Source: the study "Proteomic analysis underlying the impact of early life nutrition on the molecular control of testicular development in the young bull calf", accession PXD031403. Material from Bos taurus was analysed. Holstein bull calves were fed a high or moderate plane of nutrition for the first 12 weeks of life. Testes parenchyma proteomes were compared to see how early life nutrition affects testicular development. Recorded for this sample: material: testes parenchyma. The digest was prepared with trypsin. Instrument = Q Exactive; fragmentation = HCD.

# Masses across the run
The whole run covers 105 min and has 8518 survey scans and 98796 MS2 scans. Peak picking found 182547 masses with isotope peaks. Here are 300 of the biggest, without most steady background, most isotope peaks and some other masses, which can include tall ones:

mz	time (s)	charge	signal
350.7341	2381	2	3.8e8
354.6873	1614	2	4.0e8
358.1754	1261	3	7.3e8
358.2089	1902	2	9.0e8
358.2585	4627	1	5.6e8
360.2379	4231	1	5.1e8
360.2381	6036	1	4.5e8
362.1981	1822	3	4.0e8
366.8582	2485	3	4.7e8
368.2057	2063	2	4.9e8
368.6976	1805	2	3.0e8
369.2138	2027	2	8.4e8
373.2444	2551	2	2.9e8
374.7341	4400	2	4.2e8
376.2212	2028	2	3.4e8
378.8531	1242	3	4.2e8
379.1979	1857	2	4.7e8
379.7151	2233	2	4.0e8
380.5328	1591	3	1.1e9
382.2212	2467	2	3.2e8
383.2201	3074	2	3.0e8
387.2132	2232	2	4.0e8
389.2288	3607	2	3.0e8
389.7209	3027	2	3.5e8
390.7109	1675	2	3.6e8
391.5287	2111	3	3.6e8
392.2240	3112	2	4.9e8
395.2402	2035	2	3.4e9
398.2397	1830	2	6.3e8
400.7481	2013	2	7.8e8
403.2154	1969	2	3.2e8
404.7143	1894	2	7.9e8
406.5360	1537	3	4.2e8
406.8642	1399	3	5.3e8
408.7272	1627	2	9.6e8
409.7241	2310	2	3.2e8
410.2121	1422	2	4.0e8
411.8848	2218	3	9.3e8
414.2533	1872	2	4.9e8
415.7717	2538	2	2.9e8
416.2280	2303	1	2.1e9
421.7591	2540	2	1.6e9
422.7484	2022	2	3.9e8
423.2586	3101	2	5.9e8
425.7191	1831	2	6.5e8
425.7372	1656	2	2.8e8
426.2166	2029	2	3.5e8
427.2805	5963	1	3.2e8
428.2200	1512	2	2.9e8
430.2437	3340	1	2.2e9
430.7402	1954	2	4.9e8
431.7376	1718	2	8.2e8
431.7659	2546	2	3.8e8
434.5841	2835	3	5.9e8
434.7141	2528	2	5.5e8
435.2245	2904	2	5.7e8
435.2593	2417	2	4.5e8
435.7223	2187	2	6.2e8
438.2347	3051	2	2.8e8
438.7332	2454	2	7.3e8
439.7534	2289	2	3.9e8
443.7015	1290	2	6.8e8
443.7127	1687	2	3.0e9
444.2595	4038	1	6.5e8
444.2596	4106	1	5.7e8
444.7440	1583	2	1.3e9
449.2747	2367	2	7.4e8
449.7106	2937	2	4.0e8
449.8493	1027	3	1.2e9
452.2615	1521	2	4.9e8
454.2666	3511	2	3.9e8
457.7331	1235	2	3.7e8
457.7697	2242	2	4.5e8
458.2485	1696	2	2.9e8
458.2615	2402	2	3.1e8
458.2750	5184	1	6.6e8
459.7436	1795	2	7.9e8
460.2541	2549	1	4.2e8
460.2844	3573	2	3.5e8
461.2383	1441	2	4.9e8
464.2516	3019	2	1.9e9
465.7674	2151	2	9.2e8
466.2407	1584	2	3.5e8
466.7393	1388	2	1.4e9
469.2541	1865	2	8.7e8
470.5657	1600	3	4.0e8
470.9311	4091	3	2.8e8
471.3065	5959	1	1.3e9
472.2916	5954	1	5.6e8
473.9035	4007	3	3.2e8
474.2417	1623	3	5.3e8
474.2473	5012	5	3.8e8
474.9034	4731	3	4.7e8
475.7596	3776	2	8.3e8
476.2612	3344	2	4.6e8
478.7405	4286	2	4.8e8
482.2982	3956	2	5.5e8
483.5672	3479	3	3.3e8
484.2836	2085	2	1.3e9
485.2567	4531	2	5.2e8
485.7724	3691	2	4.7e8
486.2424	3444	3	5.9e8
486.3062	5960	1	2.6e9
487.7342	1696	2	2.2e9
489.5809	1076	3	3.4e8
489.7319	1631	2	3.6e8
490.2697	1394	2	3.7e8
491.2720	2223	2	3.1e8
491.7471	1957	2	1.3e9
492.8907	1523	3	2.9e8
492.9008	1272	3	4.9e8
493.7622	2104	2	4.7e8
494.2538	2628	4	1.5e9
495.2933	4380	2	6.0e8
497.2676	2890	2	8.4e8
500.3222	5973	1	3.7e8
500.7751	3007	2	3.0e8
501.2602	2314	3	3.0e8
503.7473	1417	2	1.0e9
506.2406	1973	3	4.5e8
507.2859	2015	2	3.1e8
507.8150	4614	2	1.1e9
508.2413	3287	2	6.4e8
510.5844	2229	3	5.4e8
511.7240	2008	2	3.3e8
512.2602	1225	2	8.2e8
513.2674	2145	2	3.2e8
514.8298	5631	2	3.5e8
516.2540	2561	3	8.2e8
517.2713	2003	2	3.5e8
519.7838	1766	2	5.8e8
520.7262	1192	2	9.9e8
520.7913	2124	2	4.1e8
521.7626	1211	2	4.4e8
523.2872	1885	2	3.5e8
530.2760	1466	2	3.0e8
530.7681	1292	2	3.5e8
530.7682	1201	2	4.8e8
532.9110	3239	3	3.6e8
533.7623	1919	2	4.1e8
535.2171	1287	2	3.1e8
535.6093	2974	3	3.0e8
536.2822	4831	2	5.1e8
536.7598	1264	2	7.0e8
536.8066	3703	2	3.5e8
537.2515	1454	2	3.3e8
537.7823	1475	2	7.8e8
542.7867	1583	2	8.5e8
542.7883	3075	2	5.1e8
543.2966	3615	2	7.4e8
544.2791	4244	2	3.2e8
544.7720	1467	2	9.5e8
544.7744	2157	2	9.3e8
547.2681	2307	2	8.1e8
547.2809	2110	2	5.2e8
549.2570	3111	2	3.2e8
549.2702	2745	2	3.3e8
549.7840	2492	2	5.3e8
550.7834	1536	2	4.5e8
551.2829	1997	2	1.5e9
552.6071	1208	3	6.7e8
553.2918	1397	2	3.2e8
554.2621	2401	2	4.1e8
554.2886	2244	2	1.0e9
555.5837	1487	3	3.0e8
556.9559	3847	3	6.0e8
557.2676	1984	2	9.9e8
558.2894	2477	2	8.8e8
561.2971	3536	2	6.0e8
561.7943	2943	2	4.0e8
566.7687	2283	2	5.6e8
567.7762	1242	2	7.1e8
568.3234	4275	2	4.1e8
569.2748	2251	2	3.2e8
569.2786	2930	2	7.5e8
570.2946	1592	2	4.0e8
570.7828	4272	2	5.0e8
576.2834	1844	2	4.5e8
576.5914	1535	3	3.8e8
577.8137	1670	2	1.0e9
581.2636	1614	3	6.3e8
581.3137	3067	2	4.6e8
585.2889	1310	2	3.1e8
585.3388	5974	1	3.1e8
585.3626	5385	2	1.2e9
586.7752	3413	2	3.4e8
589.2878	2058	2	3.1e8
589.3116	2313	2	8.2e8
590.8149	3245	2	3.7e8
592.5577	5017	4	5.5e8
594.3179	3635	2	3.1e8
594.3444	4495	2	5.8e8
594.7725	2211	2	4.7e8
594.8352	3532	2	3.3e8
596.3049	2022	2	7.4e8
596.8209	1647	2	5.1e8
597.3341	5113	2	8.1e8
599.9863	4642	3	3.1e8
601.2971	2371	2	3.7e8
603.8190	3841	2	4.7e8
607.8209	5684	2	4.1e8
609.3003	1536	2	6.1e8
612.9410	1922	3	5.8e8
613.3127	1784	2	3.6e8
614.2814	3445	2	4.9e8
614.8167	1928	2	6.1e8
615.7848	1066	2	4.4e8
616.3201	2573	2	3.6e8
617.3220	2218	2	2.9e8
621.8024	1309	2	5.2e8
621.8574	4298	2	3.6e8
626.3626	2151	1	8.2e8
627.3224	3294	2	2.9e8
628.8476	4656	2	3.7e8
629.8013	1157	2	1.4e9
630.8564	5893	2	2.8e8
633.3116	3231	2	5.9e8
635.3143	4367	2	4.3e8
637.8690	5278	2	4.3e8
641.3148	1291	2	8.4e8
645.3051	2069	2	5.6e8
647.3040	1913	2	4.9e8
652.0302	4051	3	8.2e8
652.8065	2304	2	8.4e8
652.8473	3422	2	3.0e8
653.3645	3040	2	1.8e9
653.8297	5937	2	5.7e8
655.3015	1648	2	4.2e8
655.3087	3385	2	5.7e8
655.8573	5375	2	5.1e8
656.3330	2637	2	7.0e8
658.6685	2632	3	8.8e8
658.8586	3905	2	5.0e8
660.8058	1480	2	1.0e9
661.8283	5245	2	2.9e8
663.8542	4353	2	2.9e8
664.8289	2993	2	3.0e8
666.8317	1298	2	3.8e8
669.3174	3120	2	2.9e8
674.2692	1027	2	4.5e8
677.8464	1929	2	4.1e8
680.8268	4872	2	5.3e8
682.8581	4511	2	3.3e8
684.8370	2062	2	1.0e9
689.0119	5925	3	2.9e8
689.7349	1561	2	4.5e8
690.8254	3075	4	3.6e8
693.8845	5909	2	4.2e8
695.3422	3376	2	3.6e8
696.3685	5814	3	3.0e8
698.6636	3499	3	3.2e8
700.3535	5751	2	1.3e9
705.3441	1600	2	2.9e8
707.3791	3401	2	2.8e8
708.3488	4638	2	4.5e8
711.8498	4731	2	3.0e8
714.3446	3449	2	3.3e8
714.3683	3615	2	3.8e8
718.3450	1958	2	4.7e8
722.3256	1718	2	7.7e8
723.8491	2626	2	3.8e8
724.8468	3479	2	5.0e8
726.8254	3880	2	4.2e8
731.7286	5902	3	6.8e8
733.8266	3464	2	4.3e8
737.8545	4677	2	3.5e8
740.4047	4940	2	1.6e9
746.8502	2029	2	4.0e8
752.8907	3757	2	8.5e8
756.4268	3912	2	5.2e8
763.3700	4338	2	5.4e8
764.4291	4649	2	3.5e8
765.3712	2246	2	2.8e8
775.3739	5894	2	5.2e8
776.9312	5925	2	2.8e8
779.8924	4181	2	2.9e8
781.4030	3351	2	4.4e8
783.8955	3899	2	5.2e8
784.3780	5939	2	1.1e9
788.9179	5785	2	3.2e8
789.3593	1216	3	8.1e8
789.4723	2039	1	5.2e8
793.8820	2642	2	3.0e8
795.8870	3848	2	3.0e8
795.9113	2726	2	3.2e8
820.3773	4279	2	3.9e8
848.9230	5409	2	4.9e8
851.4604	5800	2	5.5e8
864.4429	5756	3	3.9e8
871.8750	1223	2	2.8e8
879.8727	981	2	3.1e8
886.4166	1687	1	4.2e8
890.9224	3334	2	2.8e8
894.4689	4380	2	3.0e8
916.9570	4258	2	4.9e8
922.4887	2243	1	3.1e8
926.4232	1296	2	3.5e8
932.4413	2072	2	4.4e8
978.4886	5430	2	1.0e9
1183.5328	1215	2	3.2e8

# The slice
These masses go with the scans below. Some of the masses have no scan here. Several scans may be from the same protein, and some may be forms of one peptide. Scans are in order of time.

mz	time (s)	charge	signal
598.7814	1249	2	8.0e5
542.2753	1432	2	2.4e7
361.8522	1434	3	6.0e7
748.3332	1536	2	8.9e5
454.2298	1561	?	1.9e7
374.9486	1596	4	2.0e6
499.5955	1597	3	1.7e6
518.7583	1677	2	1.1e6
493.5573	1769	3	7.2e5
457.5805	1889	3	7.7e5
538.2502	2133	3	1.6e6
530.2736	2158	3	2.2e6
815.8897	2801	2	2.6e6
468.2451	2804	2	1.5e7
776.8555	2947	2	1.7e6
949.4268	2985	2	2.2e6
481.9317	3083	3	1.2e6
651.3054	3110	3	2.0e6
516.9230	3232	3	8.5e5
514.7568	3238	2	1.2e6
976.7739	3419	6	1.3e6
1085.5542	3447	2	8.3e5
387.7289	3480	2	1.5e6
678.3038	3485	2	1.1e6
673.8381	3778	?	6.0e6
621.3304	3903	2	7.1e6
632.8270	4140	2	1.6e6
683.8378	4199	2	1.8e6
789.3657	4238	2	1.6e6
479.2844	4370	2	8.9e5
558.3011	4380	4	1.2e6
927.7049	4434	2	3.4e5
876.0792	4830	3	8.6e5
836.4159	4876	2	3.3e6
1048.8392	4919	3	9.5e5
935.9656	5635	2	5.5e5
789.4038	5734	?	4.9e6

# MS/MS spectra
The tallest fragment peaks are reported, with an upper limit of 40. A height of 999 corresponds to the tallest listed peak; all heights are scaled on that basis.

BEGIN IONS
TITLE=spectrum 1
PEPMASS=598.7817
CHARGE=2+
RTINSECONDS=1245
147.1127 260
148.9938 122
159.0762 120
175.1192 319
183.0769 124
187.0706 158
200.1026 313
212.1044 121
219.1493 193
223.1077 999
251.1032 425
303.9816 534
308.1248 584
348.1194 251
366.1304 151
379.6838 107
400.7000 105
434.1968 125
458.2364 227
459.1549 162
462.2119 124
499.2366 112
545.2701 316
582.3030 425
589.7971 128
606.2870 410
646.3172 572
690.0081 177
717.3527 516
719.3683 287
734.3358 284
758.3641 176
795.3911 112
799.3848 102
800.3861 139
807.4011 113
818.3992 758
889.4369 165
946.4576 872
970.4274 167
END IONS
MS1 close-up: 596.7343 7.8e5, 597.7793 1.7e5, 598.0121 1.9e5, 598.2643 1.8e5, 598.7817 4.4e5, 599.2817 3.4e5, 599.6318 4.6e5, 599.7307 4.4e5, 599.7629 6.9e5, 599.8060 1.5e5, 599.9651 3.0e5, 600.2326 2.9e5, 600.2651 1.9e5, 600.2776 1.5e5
Ion assignments: 223.1077 a2 | 946.4576 y10 | 818.3992 y8 | 308.1248 b3 | 646.3172 y6 | 717.3527 y7 | 251.1032 b2 | 175.1192 y1 | 545.2701 y5 | 458.2364 y4 | 889.4369 y9 | 187.0706 int GE | 800.3861 y8-H2O | 159.0762 int GE-CO | 400.7000 y8-H2O++
Sequence: SYGATATSPGER (confident)

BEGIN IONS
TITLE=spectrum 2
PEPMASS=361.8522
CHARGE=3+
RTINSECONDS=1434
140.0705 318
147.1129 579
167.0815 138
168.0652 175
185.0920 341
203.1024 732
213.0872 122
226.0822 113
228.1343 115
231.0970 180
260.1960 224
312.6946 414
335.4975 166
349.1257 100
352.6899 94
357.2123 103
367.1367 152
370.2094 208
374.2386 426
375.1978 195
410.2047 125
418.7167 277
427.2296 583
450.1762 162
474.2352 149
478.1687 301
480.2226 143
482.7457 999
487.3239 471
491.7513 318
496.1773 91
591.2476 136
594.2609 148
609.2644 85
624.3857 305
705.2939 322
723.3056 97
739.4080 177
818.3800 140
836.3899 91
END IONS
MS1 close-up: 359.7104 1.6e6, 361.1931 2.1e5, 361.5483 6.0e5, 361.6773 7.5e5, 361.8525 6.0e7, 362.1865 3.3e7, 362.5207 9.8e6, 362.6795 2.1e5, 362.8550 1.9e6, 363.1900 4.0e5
Ion assignments: 482.7457 y8-H2O++ | 203.1024 a2 | 427.2296 y7++ | 147.1129 y1 | 487.3239 y4 | 374.2386 y3 | 312.6946 y5++ | 491.7513 y8++ | 624.3857 y5 | 418.7167 y7-NH3++ | 260.1960 y2 | 370.2094 y6++ | 231.0970 b2 | 739.4080 y6 | 367.1367 int NDH | 480.2226 int NDHI | 213.0872 b2-H2O | 228.1343 int IN | 357.2123 y3-NH3 | 496.1773 int ENDH
Sequence: TENDHINLK (confident)

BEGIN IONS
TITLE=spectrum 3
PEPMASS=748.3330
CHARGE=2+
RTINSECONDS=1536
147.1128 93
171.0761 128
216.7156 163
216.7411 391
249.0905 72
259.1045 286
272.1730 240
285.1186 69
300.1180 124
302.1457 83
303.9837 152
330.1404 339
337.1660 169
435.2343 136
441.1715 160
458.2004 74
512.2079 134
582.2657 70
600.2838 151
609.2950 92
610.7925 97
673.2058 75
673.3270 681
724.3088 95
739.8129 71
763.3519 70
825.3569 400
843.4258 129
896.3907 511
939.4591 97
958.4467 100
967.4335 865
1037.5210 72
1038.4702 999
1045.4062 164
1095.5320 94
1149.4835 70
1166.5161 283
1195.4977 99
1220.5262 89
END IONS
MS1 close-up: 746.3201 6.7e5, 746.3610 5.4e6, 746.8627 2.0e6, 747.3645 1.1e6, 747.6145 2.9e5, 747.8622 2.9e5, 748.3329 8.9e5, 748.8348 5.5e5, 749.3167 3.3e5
Ion assignments: 1038.4702 y9 | 967.4335 y8 | 896.3907 y7 | 825.3569 y6 | 330.1404 b4 | 259.1045 b3 | 1166.5161 y10 | 272.1730 y2 | 441.1715 b5-NH3 | 600.2838 b7 | 435.2343 y3 | 512.2079 b6-NH3 | 724.3088 y5 | 1220.5262 y11-NH3 | 302.1457 a4 | 458.2004 b5 | 739.8129 parent-NH3++ | 582.2657 b7-H2O
Sequence: SGNAQAAATC[+57.0215]EYPR (confident)

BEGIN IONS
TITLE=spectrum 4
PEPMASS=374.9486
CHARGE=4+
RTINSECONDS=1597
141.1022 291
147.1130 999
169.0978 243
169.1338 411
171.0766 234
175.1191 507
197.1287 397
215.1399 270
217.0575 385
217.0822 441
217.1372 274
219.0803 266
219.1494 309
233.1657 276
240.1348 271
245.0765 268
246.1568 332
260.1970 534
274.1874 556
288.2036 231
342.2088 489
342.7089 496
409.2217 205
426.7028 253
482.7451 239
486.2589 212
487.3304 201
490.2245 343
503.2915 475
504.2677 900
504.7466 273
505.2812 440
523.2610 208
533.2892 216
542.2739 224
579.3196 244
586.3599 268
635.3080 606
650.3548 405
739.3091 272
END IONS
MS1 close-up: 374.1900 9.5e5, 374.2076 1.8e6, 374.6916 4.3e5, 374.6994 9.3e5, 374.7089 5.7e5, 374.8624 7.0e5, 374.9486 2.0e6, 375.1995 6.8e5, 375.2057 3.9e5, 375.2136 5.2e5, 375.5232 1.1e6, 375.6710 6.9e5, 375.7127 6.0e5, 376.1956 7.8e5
Compared with scan 2, the neutral mass is about 413.23 Da heavier. The peaks in common include scan 2's y1, y2 and y4.
Ion assignments: 147.1130 y1 | 260.1970 y2 | 482.7451 y8-H2O++ | 542.2739 y9++ | 487.3304 y4
Sequence: EGVKTENDHINLK (probable)

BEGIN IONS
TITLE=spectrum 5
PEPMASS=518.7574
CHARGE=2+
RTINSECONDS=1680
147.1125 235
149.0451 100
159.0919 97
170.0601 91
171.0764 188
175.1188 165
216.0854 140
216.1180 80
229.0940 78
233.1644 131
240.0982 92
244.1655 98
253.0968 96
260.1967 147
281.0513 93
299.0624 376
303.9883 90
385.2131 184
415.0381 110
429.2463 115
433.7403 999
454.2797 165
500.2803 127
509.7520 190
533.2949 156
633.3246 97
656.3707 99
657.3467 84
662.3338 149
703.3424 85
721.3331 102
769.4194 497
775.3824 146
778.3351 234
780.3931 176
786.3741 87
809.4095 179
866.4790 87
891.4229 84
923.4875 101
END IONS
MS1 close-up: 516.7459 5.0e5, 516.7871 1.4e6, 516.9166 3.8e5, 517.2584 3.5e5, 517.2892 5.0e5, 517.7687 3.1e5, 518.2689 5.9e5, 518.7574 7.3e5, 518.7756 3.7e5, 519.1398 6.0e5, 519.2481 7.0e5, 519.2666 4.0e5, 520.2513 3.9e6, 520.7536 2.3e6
Ion assignments: -
Sequence: not identified

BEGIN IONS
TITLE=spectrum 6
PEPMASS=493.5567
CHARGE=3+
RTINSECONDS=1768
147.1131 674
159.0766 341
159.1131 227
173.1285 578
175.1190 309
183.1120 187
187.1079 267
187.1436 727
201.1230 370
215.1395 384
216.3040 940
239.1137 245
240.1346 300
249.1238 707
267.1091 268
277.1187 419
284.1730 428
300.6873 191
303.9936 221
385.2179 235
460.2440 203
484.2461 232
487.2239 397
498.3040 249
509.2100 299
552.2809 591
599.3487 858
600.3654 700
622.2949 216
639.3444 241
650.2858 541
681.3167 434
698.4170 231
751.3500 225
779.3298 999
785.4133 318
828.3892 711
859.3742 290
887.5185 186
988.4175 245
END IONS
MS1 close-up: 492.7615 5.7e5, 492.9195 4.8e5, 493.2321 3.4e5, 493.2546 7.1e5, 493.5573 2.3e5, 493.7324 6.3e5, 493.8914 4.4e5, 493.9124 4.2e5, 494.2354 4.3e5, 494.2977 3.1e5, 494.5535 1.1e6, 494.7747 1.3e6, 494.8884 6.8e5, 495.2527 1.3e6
Ion assignments: 249.1238 a2 | 147.1131 y1 | 284.1730 y2 | 277.1187 b2 | 859.3742 y7 | 988.4175 y8
Sequence: FETLESC[+57.0215]QEAHK (confident)
Another precursor seems to contribute: NRESYEVTLTHK, 3+, precursor 492.92. Ions: 385.2179 y3 | 487.2239 b4 | 498.3040 y4 | 599.3487 y5 | 650.2858 b5 | 698.4170 y6 | 779.3298 b6

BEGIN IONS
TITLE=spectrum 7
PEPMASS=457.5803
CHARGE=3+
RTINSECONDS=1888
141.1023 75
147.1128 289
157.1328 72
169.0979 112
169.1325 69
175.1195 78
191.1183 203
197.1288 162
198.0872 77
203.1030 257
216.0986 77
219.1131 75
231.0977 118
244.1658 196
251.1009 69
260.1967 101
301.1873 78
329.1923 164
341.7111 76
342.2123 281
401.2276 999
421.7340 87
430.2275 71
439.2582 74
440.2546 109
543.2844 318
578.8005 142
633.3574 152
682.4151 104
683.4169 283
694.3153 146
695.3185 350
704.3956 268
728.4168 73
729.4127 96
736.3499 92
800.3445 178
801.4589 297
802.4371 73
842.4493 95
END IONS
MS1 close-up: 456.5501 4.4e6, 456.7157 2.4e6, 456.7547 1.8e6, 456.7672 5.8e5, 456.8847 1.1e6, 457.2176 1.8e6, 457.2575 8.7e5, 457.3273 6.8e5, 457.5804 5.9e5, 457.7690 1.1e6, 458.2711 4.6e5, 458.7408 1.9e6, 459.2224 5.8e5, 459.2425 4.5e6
Ion assignments: 543.2844 y9++ | 147.1128 y1 | 197.1288 b2-H2O | 578.8005 y10++ | 842.4493 y7-NH3 | 430.2275 y7++
Sequence: LTAPEEQRLEGK (probable)

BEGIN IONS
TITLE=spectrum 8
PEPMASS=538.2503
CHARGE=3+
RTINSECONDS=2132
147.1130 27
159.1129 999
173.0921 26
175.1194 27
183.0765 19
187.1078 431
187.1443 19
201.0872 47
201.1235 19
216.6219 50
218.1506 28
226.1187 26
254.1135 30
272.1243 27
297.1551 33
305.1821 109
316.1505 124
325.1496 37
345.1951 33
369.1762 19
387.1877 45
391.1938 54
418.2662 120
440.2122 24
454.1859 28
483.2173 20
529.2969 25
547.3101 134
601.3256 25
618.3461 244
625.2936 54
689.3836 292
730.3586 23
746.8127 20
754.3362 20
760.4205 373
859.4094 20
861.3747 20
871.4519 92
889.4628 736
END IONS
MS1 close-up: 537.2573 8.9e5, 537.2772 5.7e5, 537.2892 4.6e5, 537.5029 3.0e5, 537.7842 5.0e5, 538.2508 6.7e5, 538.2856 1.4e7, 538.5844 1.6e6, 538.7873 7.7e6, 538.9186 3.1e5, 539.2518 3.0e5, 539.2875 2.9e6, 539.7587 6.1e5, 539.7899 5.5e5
Ion assignments: 625.2936 y5 | 391.1938 y3 | 175.1194 y1 | 601.3256 b5 | 730.3586 b6 | 754.3362 y6 | 859.4094 b7
Sequence: KTEELEEESFSER (probable)
Another precursor seems to contribute: SVEAAAELSAK, 2+, precursor 538.29. Ions: 147.1130 y1 | 187.1078 b2 | 218.1506 y2 | 305.1821 y3 | 316.1505 b3 | 387.1877 b4 | 418.2662 y4 | 547.3101 y5 | 618.3461 y6 | 689.3836 y7 | 760.4205 y8 | 889.4628 y9

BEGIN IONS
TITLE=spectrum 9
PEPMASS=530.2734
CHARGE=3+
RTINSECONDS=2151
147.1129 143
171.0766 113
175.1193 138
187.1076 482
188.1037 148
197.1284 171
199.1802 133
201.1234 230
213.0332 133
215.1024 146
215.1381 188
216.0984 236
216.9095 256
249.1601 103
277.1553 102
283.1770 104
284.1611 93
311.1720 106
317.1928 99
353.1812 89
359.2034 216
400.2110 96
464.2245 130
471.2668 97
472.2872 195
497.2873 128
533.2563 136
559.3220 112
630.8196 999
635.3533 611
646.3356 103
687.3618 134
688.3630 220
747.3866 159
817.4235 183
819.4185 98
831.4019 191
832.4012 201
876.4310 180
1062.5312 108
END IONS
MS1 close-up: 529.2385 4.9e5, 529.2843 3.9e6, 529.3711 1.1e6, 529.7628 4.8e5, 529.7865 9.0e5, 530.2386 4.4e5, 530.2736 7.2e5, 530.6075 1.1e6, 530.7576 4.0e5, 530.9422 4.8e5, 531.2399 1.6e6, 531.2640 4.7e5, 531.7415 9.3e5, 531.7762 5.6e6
Ion assignments: 630.8196 y10++ | 216.0984 b2 | 876.4310 y7 | 747.3866 y6 | 188.1037 a2 | 147.1129 y1 | 533.2563 y4 | 687.3618 y11++ | 1062.5312 y8 | 311.1720 b3-H2O | 646.3356 y5
Sequence: NTLPTK[+58.0055]ETIEQEK (likely)

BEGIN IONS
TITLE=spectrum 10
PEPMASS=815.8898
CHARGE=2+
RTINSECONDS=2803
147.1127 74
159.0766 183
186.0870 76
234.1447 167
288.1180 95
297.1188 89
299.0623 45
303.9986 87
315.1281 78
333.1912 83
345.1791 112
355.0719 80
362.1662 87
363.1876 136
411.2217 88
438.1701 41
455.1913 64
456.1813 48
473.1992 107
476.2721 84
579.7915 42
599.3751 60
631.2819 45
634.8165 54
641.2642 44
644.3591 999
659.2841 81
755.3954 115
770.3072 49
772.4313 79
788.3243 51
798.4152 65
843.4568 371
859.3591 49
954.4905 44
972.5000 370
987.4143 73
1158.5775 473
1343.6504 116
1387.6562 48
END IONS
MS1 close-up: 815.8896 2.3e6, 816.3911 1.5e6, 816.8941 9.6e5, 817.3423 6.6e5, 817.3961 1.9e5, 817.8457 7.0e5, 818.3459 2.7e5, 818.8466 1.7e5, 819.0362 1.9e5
Ion assignments: 644.3591 y6 | 1158.5775 y10 | 843.4568 y8 | 972.5000 y9 | 159.0766 b2 | 234.1447 y2 | 363.1876 y3 | 1343.6504 y12 | 755.3954 y7-NH3 | 345.1791 y3-H2O | 473.1992 b5 | 288.1180 b3 | 297.1188 int EGQ-H2O | 411.2217 int PALE | 476.2721 y4 | 659.2841 b6 | 315.1281 int EGQ | 186.0870 int GQ | 147.1127 y1 | 987.4143 b9 | 455.1913 b5-H2O | 634.8165 y11-H2O++ | 788.3243 b7 | 770.3072 b7-H2O | 859.3591 b8 | 631.2819 a6 | 954.4905 y9-H2O | 641.2642 b6-H2O | 579.7915 y10++
Sequence: SAEGQWEAQPALESK (confident)

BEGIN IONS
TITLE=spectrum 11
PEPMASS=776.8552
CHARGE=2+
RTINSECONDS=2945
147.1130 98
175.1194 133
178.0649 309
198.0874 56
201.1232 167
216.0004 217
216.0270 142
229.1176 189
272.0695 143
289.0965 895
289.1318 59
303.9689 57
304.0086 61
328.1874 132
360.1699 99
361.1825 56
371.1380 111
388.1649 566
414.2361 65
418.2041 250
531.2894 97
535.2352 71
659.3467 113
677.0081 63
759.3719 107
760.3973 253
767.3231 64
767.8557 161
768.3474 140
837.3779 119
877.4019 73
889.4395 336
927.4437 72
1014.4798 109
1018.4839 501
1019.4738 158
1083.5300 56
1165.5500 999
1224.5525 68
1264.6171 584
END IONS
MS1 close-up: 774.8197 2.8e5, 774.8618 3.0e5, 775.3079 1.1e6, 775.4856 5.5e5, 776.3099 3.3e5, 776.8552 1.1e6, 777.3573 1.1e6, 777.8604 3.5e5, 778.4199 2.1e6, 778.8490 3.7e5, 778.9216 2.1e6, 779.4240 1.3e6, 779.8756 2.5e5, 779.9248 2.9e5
Ion assignments: 1165.5500 y10 | 289.0965 b2 | 1264.6171 y11 | 388.1649 b3 | 1018.4839 y9 | 889.4395 y8 | 760.3973 y7 | 418.2041 y4 | 767.8557 parent-H2O++ | 272.0695 b2-NH3 | 768.3474 parent-NH3++ | 175.1194 y1 | 659.3467 y6 | 371.1380 b3-NH3 | 360.1699 a3 | 531.2894 y5 | 535.2352 b4 | 361.1825 y3
Sequence: C[+57.0215]QVFEETQIGGER (confident)

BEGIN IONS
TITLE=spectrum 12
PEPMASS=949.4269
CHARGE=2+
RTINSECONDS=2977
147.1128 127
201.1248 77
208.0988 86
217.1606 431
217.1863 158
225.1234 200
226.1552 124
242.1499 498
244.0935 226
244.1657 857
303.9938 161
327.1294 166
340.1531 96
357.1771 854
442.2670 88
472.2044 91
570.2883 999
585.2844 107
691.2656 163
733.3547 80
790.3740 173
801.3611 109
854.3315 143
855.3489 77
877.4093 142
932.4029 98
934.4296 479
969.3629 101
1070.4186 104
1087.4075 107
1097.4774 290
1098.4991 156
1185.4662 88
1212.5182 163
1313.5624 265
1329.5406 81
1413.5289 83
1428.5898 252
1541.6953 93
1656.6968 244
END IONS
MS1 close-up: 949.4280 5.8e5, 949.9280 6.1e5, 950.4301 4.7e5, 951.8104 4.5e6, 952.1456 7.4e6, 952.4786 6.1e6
Ion assignments: 570.2883 y5 | 244.1657 y2 | 357.1771 b3 | 242.1499 b2 | 934.4296 y9 | 1097.4774 y10 | 1313.5624 y12 | 1428.5898 y13 | 1656.6968 y15 | 244.0935 int QD | 225.1234 b2-NH3 | 790.3740 y7 | 327.1294 int PND | 1212.5182 y11 | 877.4093 y8 | 147.1128 y1 | 226.1552 y2-H2O | 801.3611 b7 | 585.2844 b5 | 340.1531 b3-NH3 | 472.2044 int QDLD | 733.3547 y6
Sequence: LQDLDTDYGSGYPNDPK (confident)

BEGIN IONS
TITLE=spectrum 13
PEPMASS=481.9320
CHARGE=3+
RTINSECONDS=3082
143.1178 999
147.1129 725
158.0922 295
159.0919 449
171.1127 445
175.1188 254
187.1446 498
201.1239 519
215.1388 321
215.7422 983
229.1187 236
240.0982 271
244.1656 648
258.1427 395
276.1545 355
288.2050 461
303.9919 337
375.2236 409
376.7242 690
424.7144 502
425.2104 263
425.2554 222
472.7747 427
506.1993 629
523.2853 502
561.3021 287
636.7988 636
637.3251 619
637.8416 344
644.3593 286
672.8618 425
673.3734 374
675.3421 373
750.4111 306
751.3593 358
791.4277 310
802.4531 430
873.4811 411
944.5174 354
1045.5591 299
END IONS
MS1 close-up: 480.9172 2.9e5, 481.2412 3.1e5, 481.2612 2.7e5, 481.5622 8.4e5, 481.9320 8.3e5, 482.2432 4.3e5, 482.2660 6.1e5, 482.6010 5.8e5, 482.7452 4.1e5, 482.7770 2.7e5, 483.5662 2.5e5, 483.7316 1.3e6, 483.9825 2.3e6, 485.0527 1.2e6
Ion assignments: 143.1178 a2 | 288.2050 y2 | 171.1127 b2 | 258.1427 a3 | 675.3421 y6 | 158.0922 y1-NH3 | 561.3021 y5 | 175.1188 y1
Sequence: LGDAILSVNGTDLR (probable)

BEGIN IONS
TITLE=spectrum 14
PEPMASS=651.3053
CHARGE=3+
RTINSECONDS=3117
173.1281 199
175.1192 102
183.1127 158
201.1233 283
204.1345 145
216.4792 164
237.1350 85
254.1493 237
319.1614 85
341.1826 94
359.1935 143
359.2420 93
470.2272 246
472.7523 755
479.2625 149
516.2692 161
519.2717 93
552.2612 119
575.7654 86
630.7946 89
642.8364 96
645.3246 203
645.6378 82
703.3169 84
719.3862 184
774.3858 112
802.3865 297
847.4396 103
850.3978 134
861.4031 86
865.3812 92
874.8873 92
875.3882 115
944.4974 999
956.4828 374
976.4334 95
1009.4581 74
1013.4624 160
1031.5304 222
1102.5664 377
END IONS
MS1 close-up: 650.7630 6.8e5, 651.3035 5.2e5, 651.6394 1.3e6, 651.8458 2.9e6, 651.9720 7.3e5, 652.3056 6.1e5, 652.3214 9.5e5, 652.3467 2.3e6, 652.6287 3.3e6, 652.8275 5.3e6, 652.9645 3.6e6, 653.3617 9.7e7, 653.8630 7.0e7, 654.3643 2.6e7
Ion assignments: 802.3865 b7 | 470.2272 b8++ | 1013.4624 y9 | 204.1345 y2 | 850.3978 y8 | 875.3882 b15++ 13C | 874.8873 b15++ | 630.7946 b11++ | 575.7654 y10++ | 319.1614 y3 | 703.3169 b6
Sequence: RGQ[+0.9840]TC[+57.0215]VVHYTGMLEDGK (probable)

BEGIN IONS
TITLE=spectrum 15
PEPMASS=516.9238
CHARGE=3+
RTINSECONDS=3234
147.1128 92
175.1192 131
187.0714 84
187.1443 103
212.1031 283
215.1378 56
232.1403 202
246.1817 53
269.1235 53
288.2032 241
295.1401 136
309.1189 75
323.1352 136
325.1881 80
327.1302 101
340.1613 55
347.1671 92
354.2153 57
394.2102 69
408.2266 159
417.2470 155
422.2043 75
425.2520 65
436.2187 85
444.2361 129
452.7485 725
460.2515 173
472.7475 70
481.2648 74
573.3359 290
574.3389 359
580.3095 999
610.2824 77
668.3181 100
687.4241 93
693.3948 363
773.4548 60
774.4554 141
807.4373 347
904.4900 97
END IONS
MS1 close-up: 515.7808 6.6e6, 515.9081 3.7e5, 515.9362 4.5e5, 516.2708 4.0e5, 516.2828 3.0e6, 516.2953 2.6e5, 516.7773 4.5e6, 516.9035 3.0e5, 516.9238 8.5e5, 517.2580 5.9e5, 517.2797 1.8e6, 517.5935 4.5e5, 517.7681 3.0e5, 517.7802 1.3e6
Ion assignments: 147.1128 y1 | 187.0714 b2 | 610.2824 y5 | 394.2102 b4-H2O
Sequence: ADKPDLGEINSFDK (possible)
Another precursor seems to contribute: EGASILLDGR, 2+, precursor 515.78. Ions: 175.1192 y1 | 232.1403 y2 | 347.1671 y3 | 460.2515 y4 | 573.3359 y5 | 773.4548 y7

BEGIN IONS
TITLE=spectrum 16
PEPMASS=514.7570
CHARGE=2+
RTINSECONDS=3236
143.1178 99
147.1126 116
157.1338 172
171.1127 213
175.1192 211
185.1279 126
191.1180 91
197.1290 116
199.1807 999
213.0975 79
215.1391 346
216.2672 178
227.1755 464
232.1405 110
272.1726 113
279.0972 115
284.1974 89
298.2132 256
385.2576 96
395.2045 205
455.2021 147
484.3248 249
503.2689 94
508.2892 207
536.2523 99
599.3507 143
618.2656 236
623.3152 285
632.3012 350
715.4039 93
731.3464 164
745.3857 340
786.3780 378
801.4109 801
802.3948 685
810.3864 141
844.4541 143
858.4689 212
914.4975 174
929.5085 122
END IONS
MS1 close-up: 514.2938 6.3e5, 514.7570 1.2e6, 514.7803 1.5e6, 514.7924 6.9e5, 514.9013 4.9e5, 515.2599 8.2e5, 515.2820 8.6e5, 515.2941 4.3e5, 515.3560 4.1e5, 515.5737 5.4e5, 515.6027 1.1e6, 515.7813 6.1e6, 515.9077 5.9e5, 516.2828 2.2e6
Ion assignments: 786.3780 y6 | 215.1391 a2 | 623.3152 y5 | 175.1192 y1 | 508.2892 y4 | 395.2045 y3 | 232.1405 y2
Sequence: EIYDLYGR (confident)
Another precursor seems to contribute: ILSDDVPIR, 2+, precursor 514.29. Ions: 227.1755 b2 | 385.2576 y3 | 484.3248 y4 | 599.3507 y5 | 801.4109 y7 | 914.4975 y8

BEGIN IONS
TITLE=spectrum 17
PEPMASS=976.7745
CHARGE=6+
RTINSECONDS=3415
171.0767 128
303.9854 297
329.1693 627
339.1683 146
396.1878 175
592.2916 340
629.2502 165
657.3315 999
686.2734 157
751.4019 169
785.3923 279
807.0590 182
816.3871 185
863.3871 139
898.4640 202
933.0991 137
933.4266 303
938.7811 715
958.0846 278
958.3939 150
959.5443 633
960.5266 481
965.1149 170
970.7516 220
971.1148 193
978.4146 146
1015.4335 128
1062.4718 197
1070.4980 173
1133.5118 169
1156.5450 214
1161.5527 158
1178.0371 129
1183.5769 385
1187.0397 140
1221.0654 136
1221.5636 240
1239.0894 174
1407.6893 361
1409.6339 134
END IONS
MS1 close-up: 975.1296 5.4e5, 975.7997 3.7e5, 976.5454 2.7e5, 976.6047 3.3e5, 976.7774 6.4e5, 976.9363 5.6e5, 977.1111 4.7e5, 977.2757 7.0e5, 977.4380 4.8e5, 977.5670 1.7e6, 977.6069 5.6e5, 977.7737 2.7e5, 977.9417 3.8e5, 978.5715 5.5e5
Ion assignments: -
Sequence: no reliable match

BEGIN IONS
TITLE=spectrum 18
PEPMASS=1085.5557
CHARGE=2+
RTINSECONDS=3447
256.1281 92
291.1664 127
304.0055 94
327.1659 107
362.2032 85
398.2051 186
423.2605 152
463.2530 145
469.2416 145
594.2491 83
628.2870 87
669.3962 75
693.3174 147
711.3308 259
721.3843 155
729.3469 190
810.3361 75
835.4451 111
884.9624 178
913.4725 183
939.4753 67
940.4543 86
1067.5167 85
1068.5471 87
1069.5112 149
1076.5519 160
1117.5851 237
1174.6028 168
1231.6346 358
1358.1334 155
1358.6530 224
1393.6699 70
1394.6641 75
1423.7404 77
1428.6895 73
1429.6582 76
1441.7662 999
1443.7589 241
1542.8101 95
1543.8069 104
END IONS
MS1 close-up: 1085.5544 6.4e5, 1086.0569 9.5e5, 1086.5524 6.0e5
Ion assignments: 1441.7662 y17 | 1231.6346 y15 | 711.3308 b8-H2O | 1117.5851 y13 | 729.3469 b8 | 913.4725 y21++ | 884.9624 y20++ | 1174.6028 y14 | 1076.5519 parent-H2O++ | 721.3843 y17++ | 463.2530 y5 | 291.1664 y3 | 835.4451 y9 | 327.1659 b4-H2O | 1543.8069 y18 13C | 1542.8101 y18 | 628.2870 b7 | 362.2032 y4 | 1423.7404 y17-H2O | 939.4753 b10
Sequence: VSASGPETPLGGPGGASATLTAGSK (probable)

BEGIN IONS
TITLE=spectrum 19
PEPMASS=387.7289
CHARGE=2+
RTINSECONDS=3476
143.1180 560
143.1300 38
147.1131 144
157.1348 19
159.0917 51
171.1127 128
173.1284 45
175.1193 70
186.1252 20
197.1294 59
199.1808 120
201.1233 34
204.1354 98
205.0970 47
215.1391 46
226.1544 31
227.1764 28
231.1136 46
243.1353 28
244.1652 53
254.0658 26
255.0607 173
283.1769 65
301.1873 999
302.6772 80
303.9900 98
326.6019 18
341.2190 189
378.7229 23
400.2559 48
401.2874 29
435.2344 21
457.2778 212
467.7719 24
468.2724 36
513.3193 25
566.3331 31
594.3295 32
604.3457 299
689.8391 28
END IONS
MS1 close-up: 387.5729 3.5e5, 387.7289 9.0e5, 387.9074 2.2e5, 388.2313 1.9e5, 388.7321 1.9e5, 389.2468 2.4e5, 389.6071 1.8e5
Ion assignments: 301.1873 y3 | 143.1180 a2 | 604.3457 y6 | 457.2778 y5 | 147.1131 y1 | 171.1127 b2 | 204.1354 y2 | 302.6772 y6++ | 283.1769 y3-H2O | 197.1294 int VP | 400.2559 y4 | 205.0970 int FG | 378.7229 parent-H2O++ | 186.1252 y2-H2O
Sequence: GLFGVPGK (confident)

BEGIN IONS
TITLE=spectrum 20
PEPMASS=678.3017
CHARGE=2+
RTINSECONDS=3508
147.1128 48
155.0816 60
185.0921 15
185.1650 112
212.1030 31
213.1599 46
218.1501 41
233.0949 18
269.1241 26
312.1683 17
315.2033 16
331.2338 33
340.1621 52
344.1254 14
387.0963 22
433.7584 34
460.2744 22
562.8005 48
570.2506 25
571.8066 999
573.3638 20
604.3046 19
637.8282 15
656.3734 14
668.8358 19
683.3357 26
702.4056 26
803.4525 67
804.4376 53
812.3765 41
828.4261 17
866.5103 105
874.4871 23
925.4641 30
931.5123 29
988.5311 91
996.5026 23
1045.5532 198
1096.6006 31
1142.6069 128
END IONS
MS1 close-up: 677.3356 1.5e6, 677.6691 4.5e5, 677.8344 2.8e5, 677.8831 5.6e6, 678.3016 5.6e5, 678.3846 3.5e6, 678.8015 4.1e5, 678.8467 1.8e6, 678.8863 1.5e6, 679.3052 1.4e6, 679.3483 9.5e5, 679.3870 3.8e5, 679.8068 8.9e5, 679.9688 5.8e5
Ion assignments: 387.0963 b3-H2O | 604.3046 y5
Sequence: EC[+57.0215]DFSIDSINR (possible); else PSPNM[+15.9949]EQGSTYK as its M+1 isotope (unlikely)
Different peptides fit this precursor.
Another precursor seems to contribute: EMTEPLNLNPAK, 2+, precursor 678.85. Ions: 147.1128 y1 | 218.1501 y2 | 315.2033 y3 | 656.3734 y6 | 866.5103 y8 | 1096.6006 y10

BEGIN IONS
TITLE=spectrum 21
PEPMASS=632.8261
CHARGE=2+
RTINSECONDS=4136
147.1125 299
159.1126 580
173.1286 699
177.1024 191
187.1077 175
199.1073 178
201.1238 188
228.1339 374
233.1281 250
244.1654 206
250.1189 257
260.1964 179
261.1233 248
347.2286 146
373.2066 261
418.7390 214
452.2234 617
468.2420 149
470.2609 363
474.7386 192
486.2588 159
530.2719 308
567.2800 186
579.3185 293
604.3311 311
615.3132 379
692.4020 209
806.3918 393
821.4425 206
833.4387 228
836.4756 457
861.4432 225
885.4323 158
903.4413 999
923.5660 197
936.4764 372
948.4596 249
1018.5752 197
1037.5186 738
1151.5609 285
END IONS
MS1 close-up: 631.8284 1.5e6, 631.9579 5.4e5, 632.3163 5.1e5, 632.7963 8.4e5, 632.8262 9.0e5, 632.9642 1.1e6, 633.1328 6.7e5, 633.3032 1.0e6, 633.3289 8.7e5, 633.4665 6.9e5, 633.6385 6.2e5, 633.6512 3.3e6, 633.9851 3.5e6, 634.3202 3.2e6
Ion assignments: 1037.5186 y9 | 228.1339 b2 | 936.4764 y8 | 147.1125 y1 | 579.3185 y5 | 1151.5609 y10 | 692.4020 y6 | 821.4425 y7 | 567.2800 y10-H2O++ | 260.1964 y2 | 347.2286 y3
Sequence: INTDEIMTSLK (confident)

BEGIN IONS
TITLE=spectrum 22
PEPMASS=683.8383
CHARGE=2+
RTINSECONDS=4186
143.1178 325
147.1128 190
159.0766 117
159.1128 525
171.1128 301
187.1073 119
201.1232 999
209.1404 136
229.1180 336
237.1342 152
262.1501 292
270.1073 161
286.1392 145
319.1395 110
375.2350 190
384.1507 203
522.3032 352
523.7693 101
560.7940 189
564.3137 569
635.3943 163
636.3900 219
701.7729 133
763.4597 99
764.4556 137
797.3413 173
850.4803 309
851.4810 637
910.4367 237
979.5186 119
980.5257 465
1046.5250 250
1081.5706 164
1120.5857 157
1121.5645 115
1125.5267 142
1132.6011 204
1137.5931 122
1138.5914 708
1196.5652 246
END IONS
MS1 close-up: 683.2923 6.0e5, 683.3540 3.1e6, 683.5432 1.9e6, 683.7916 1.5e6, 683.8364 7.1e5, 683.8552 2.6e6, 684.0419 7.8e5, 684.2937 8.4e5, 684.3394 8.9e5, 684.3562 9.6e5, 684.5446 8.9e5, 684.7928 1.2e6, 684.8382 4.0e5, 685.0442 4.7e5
Ion assignments: 143.1178 a2 | 171.1128 b2 | 1196.5652 y10 | 910.4367 y7 | 147.1128 y1 | 1125.5267 y9
Sequence: AVASQLDC[+57.0215]N[+0.9840]FLK (likely)

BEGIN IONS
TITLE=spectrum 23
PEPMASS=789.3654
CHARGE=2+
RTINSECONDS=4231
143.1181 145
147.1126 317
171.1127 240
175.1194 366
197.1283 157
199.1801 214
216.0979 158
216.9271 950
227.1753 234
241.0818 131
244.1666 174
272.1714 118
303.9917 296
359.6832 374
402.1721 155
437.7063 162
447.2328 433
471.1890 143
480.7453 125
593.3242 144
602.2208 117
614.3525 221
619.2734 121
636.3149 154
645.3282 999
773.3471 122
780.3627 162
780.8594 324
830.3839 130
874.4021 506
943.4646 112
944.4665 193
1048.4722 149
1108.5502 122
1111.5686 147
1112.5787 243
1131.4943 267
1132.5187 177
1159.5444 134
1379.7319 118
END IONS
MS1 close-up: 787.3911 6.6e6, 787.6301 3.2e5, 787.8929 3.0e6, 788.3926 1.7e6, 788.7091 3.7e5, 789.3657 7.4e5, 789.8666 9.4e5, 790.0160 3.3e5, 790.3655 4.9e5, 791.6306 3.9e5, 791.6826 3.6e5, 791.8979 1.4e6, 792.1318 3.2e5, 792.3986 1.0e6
Ion assignments: 645.3282 y11++ | 447.2328 y4 | 359.6832 y6++ | 175.1194 y1 | 780.8594 parent-NH3++ | 1131.4943 b9 | 780.3627 parent-H2O++ | 216.0979 int NT | 402.1721 b3 | 636.3149 y11-H2O++ | 471.1890 b4-H2O | 1159.5444 y10-NH3 | 830.3839 y7-NH3 | 480.7453 y8++ | 943.4646 y8-NH3
Sequence: [+42.0106]-MDLSELERDNTGR (probable)

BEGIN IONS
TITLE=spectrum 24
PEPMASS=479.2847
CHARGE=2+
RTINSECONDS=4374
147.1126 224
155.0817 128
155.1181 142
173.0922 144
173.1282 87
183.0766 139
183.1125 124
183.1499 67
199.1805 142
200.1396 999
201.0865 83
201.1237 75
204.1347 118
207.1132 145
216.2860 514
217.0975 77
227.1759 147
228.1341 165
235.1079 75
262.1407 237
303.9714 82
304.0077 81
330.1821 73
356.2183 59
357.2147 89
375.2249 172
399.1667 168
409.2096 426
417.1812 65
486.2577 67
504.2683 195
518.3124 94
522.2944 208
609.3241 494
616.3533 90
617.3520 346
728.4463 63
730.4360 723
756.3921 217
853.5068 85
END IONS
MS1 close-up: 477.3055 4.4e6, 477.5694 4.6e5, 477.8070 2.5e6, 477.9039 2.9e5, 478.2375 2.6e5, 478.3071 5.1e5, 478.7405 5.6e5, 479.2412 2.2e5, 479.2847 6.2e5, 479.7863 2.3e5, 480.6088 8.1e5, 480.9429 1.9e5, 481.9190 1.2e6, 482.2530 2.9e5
Ion assignments: 200.1396 a2 | 730.4360 y6 | 617.3520 y5 | 262.1407 y2 | 147.1126 y1 | 504.2683 y4 | 228.1341 b2 | 486.2577 y4-H2O | 356.2183 int LIE
Sequence: VQLLIEDK (probable)
Another precursor seems to contribute: EAFSLFDK, 2+, precursor 478.74. Ions: 201.0865 b2 | 409.2096 y3 | 522.2944 y4 | 609.3241 y5 | 756.3921 y6

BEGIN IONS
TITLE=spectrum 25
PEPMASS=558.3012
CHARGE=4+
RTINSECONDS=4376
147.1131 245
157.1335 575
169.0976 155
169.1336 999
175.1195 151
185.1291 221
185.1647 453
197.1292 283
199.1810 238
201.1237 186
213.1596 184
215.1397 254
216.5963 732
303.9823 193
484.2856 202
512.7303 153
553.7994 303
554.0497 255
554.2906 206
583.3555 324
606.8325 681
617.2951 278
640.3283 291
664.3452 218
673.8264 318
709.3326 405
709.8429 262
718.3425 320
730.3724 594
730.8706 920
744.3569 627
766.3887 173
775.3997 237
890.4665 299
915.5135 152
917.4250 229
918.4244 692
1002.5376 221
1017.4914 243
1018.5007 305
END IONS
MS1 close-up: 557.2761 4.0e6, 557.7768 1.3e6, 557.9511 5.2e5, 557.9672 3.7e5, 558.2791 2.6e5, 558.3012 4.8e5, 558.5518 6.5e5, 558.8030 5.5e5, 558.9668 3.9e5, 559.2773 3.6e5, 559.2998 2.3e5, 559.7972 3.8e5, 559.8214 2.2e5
Ion assignments: 709.3326 b12-H2O++ | 583.3555 y5 | 718.3425 b12++ | 553.7994 parent-H2O++++ | 709.8429 b12-NH3++ | 554.0497 parent-NH3++++ | 215.1397 a2 | 147.1131 y1 | 484.2856 y4
Sequence: ELEHALERNEVDLVVHSLK (possible)

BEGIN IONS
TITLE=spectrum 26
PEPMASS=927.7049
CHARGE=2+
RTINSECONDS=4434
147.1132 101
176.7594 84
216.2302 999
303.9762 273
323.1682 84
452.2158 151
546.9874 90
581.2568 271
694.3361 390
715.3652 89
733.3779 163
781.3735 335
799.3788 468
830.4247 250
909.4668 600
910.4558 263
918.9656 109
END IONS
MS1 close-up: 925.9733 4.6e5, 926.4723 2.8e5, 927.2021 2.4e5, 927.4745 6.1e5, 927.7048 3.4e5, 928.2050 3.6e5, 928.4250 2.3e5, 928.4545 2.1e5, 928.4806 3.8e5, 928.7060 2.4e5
Ion assignments: -
Sequence: none found

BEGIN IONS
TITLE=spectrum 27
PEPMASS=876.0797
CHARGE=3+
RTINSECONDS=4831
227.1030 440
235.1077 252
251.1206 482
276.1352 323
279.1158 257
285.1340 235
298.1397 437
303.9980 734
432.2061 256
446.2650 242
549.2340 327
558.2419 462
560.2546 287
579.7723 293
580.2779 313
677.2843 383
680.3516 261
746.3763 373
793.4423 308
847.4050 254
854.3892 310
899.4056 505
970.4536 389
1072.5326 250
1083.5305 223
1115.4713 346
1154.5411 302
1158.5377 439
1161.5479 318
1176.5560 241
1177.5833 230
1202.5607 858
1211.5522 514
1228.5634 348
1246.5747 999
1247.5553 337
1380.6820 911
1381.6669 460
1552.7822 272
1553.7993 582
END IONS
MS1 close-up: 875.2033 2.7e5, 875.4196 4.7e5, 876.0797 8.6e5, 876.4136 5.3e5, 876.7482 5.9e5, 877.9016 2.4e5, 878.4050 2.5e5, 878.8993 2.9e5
Ion assignments: 1246.5747 b11 | 1380.6820 y13 | 1202.5607 b22-H2O++ | 1211.5522 b22++ | 899.4056 y8 | 558.2419 b10-H2O++ | 227.1030 int PE | 298.1397 int PEA | 970.4536 y9 | 1228.5634 b11-H2O | 1115.4713 b10-H2O | 276.1352 int FQ | 560.2546 b4 | 432.2061 b3 | 285.1340 b2 | 1083.5305 y10
Sequence: FHFQGPC[+57.0215]GTTLPEALAPHETETVS (probable)

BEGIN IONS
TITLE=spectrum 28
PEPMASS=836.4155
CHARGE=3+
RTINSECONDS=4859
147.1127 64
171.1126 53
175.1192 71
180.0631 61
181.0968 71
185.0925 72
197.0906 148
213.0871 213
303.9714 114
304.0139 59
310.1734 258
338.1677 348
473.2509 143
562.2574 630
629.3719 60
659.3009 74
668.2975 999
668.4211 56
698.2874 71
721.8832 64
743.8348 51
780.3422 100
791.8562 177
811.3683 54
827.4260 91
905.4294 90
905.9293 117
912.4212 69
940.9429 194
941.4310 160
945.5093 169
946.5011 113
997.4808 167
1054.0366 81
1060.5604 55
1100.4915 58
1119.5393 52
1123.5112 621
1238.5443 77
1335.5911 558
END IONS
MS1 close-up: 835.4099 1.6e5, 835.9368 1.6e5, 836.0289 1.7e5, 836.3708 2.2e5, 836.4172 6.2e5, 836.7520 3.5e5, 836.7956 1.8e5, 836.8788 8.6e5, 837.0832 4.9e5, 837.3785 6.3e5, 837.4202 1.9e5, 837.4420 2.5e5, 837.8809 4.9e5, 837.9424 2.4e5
Ion assignments: 338.1677 y5++ | 940.9429 y16++ | 791.8562 y13++ | 997.4808 y17++ | 905.9293 y15++ 13C | 905.4294 y15++ | 1054.0366 y18++ | 175.1192 y1 | 721.8832 b13-H2O++ | 171.1126 b2
Sequence: VATELLALNPHWDGDTVYHEAR (probable)

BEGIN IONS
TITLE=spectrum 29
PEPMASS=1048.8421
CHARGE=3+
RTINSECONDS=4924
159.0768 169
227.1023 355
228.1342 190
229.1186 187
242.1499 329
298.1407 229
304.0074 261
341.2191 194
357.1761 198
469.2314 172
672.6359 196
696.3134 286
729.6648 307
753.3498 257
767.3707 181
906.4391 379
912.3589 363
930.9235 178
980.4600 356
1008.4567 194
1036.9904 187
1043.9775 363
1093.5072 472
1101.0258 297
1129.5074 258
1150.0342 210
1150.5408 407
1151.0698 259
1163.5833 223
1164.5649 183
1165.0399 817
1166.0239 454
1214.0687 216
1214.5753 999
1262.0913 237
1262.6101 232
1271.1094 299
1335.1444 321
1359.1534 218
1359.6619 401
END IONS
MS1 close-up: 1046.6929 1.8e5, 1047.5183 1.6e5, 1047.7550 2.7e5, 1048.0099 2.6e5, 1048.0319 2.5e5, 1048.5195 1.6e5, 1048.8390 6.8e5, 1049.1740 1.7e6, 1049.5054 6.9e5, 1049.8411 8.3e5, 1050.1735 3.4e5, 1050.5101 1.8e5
Ion assignments: 1214.5753 b24++ | 1165.0399 b23++ | 242.1499 int AAV | 1335.1444 b26++ | 1271.1094 b25++ | 1129.5074 b22++ | 1262.6101 b25-NH3++ | 357.1761 int QVE | 341.2191 int VLQ | 469.2314 b4
Sequence: LEPEPPQDTEEDPGRPGAAEAAAVLQVESAA (possible)

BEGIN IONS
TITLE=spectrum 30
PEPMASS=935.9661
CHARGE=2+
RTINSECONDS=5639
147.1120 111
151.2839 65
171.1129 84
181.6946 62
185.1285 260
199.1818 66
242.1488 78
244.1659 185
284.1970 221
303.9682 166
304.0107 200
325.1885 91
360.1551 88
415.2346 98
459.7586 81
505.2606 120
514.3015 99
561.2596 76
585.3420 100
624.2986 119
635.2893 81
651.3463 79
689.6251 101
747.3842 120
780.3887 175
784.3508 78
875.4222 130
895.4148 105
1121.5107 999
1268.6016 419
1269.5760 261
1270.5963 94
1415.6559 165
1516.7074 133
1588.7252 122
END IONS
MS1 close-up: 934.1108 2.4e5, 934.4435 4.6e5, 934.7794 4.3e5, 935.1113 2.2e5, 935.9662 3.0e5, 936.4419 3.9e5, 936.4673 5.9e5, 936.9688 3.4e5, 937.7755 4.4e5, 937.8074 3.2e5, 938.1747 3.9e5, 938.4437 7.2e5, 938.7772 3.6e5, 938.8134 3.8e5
Ion assignments: 1121.5107 y10 | 185.1285 b2 | 284.1970 b3 | 780.3887 y7 | 1415.6559 y12 | 1516.7074 y13 | 624.2986 y5 | 147.1120 y1 | 895.4148 y8 | 585.3420 b6-H2O | 171.1129 int AV | 242.1488 int AVA | 561.2596 y10++
Sequence: IAVATFFPEDGVSDFQK (confident)

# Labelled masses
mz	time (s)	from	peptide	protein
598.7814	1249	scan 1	SYGATATSPGER	SLC35B2
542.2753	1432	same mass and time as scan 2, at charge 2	TENDHINLK	SUMO3
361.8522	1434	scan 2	TENDHINLK	SUMO3
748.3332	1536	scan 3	SGNAQAAATC[+57.0215]EYPR	PXDN
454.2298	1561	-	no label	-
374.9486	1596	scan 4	EGVKTENDHINLK	SUMO3
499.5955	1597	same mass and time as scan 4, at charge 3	EGVKTENDHINLK	SUMO3
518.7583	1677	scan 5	no label	-
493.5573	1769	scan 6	FETLESC[+57.0215]QEAHK	GNPTG
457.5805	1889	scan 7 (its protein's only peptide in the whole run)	LTAPEEQRLEGK	PES1 (rests on one peptide)
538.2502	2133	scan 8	KTEELEEESFSER	THRAP3
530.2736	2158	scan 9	NTLPTK[+58.0055]ETIEQEK (uncertain)	TMSB10, if the peptide is right
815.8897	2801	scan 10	SAEGQWEAQPALESK	CAVIN3
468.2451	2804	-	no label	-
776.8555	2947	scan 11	C[+57.0215]QVFEETQIGGER	CCT7
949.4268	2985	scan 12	LQDLDTDYGSGYPNDPK	RNASEH2A
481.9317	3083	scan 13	LGDAILSVNGTDLR	SNTB2
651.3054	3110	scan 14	RGQ[+0.9840]TC[+57.0215]VVHYTGMLEDGK	FKBP1A
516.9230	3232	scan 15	ADKPDLGEINSFDK (uncertain)	TMSB10, if the peptide is right
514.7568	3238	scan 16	EIYDLYGR	DNAJB2
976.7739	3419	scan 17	no label	-
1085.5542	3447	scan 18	VSASGPETPLGGPGGASATLTAGSK	LEMD3
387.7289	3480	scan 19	GLFGVPGK	PXDN
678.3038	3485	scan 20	EC[+57.0215]DFSIDSINR (uncertain)	TLN2, if the peptide is right
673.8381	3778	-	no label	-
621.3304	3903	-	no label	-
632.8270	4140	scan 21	INTDEIMTSLK	COL3A1
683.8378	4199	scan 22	AVASQLDC[+57.0215]N[+0.9840]FLK (uncertain)	PSMC6, if the peptide is right
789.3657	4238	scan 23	[+42.0106]-MDLSELERDNTGR	RNASEH2A
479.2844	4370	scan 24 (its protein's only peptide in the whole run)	VQLLIEDK	DSCAML1 (rests on one peptide)
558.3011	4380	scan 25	ELEHALERNEVDLVVHSLK (uncertain)	HMBS, if the peptide is right
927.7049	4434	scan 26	no label	-
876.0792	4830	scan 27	FHFQGPC[+57.0215]GTTLPEALAPHETETVS	SIRT5
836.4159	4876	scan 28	VATELLALNPHWDGDTVYHEAR	PXDN
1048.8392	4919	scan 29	LEPEPPQDTEEDPGRPGAAEAAAVLQVESAA (uncertain)	CAVIN3, if the peptide is right
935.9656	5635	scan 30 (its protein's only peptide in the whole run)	IAVATFFPEDGVSDFQK	THNSL1 (rests on one peptide)
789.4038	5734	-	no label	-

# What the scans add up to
- Scans 2 and 4: 2 peptides of Small ubiquitin-related modifier 3 (SUMO3, Q17QV3). These scans cover residues 8-20 of its 104 residues.
- Scans 3, 19 and 28: 3 peptides of Lactoperoxidase (PXDN, A0A3Q1MSA0). These scans cover residues 186-199, 971-992 and 1093-1100 of its 1451 residues.
- Scans 12 and 23: 2 peptides of Ribonuclease H2 subunit A (RNASEH2A, Q2TBT5). These scans cover residues 1-13 and 200-216 of its 299 residues.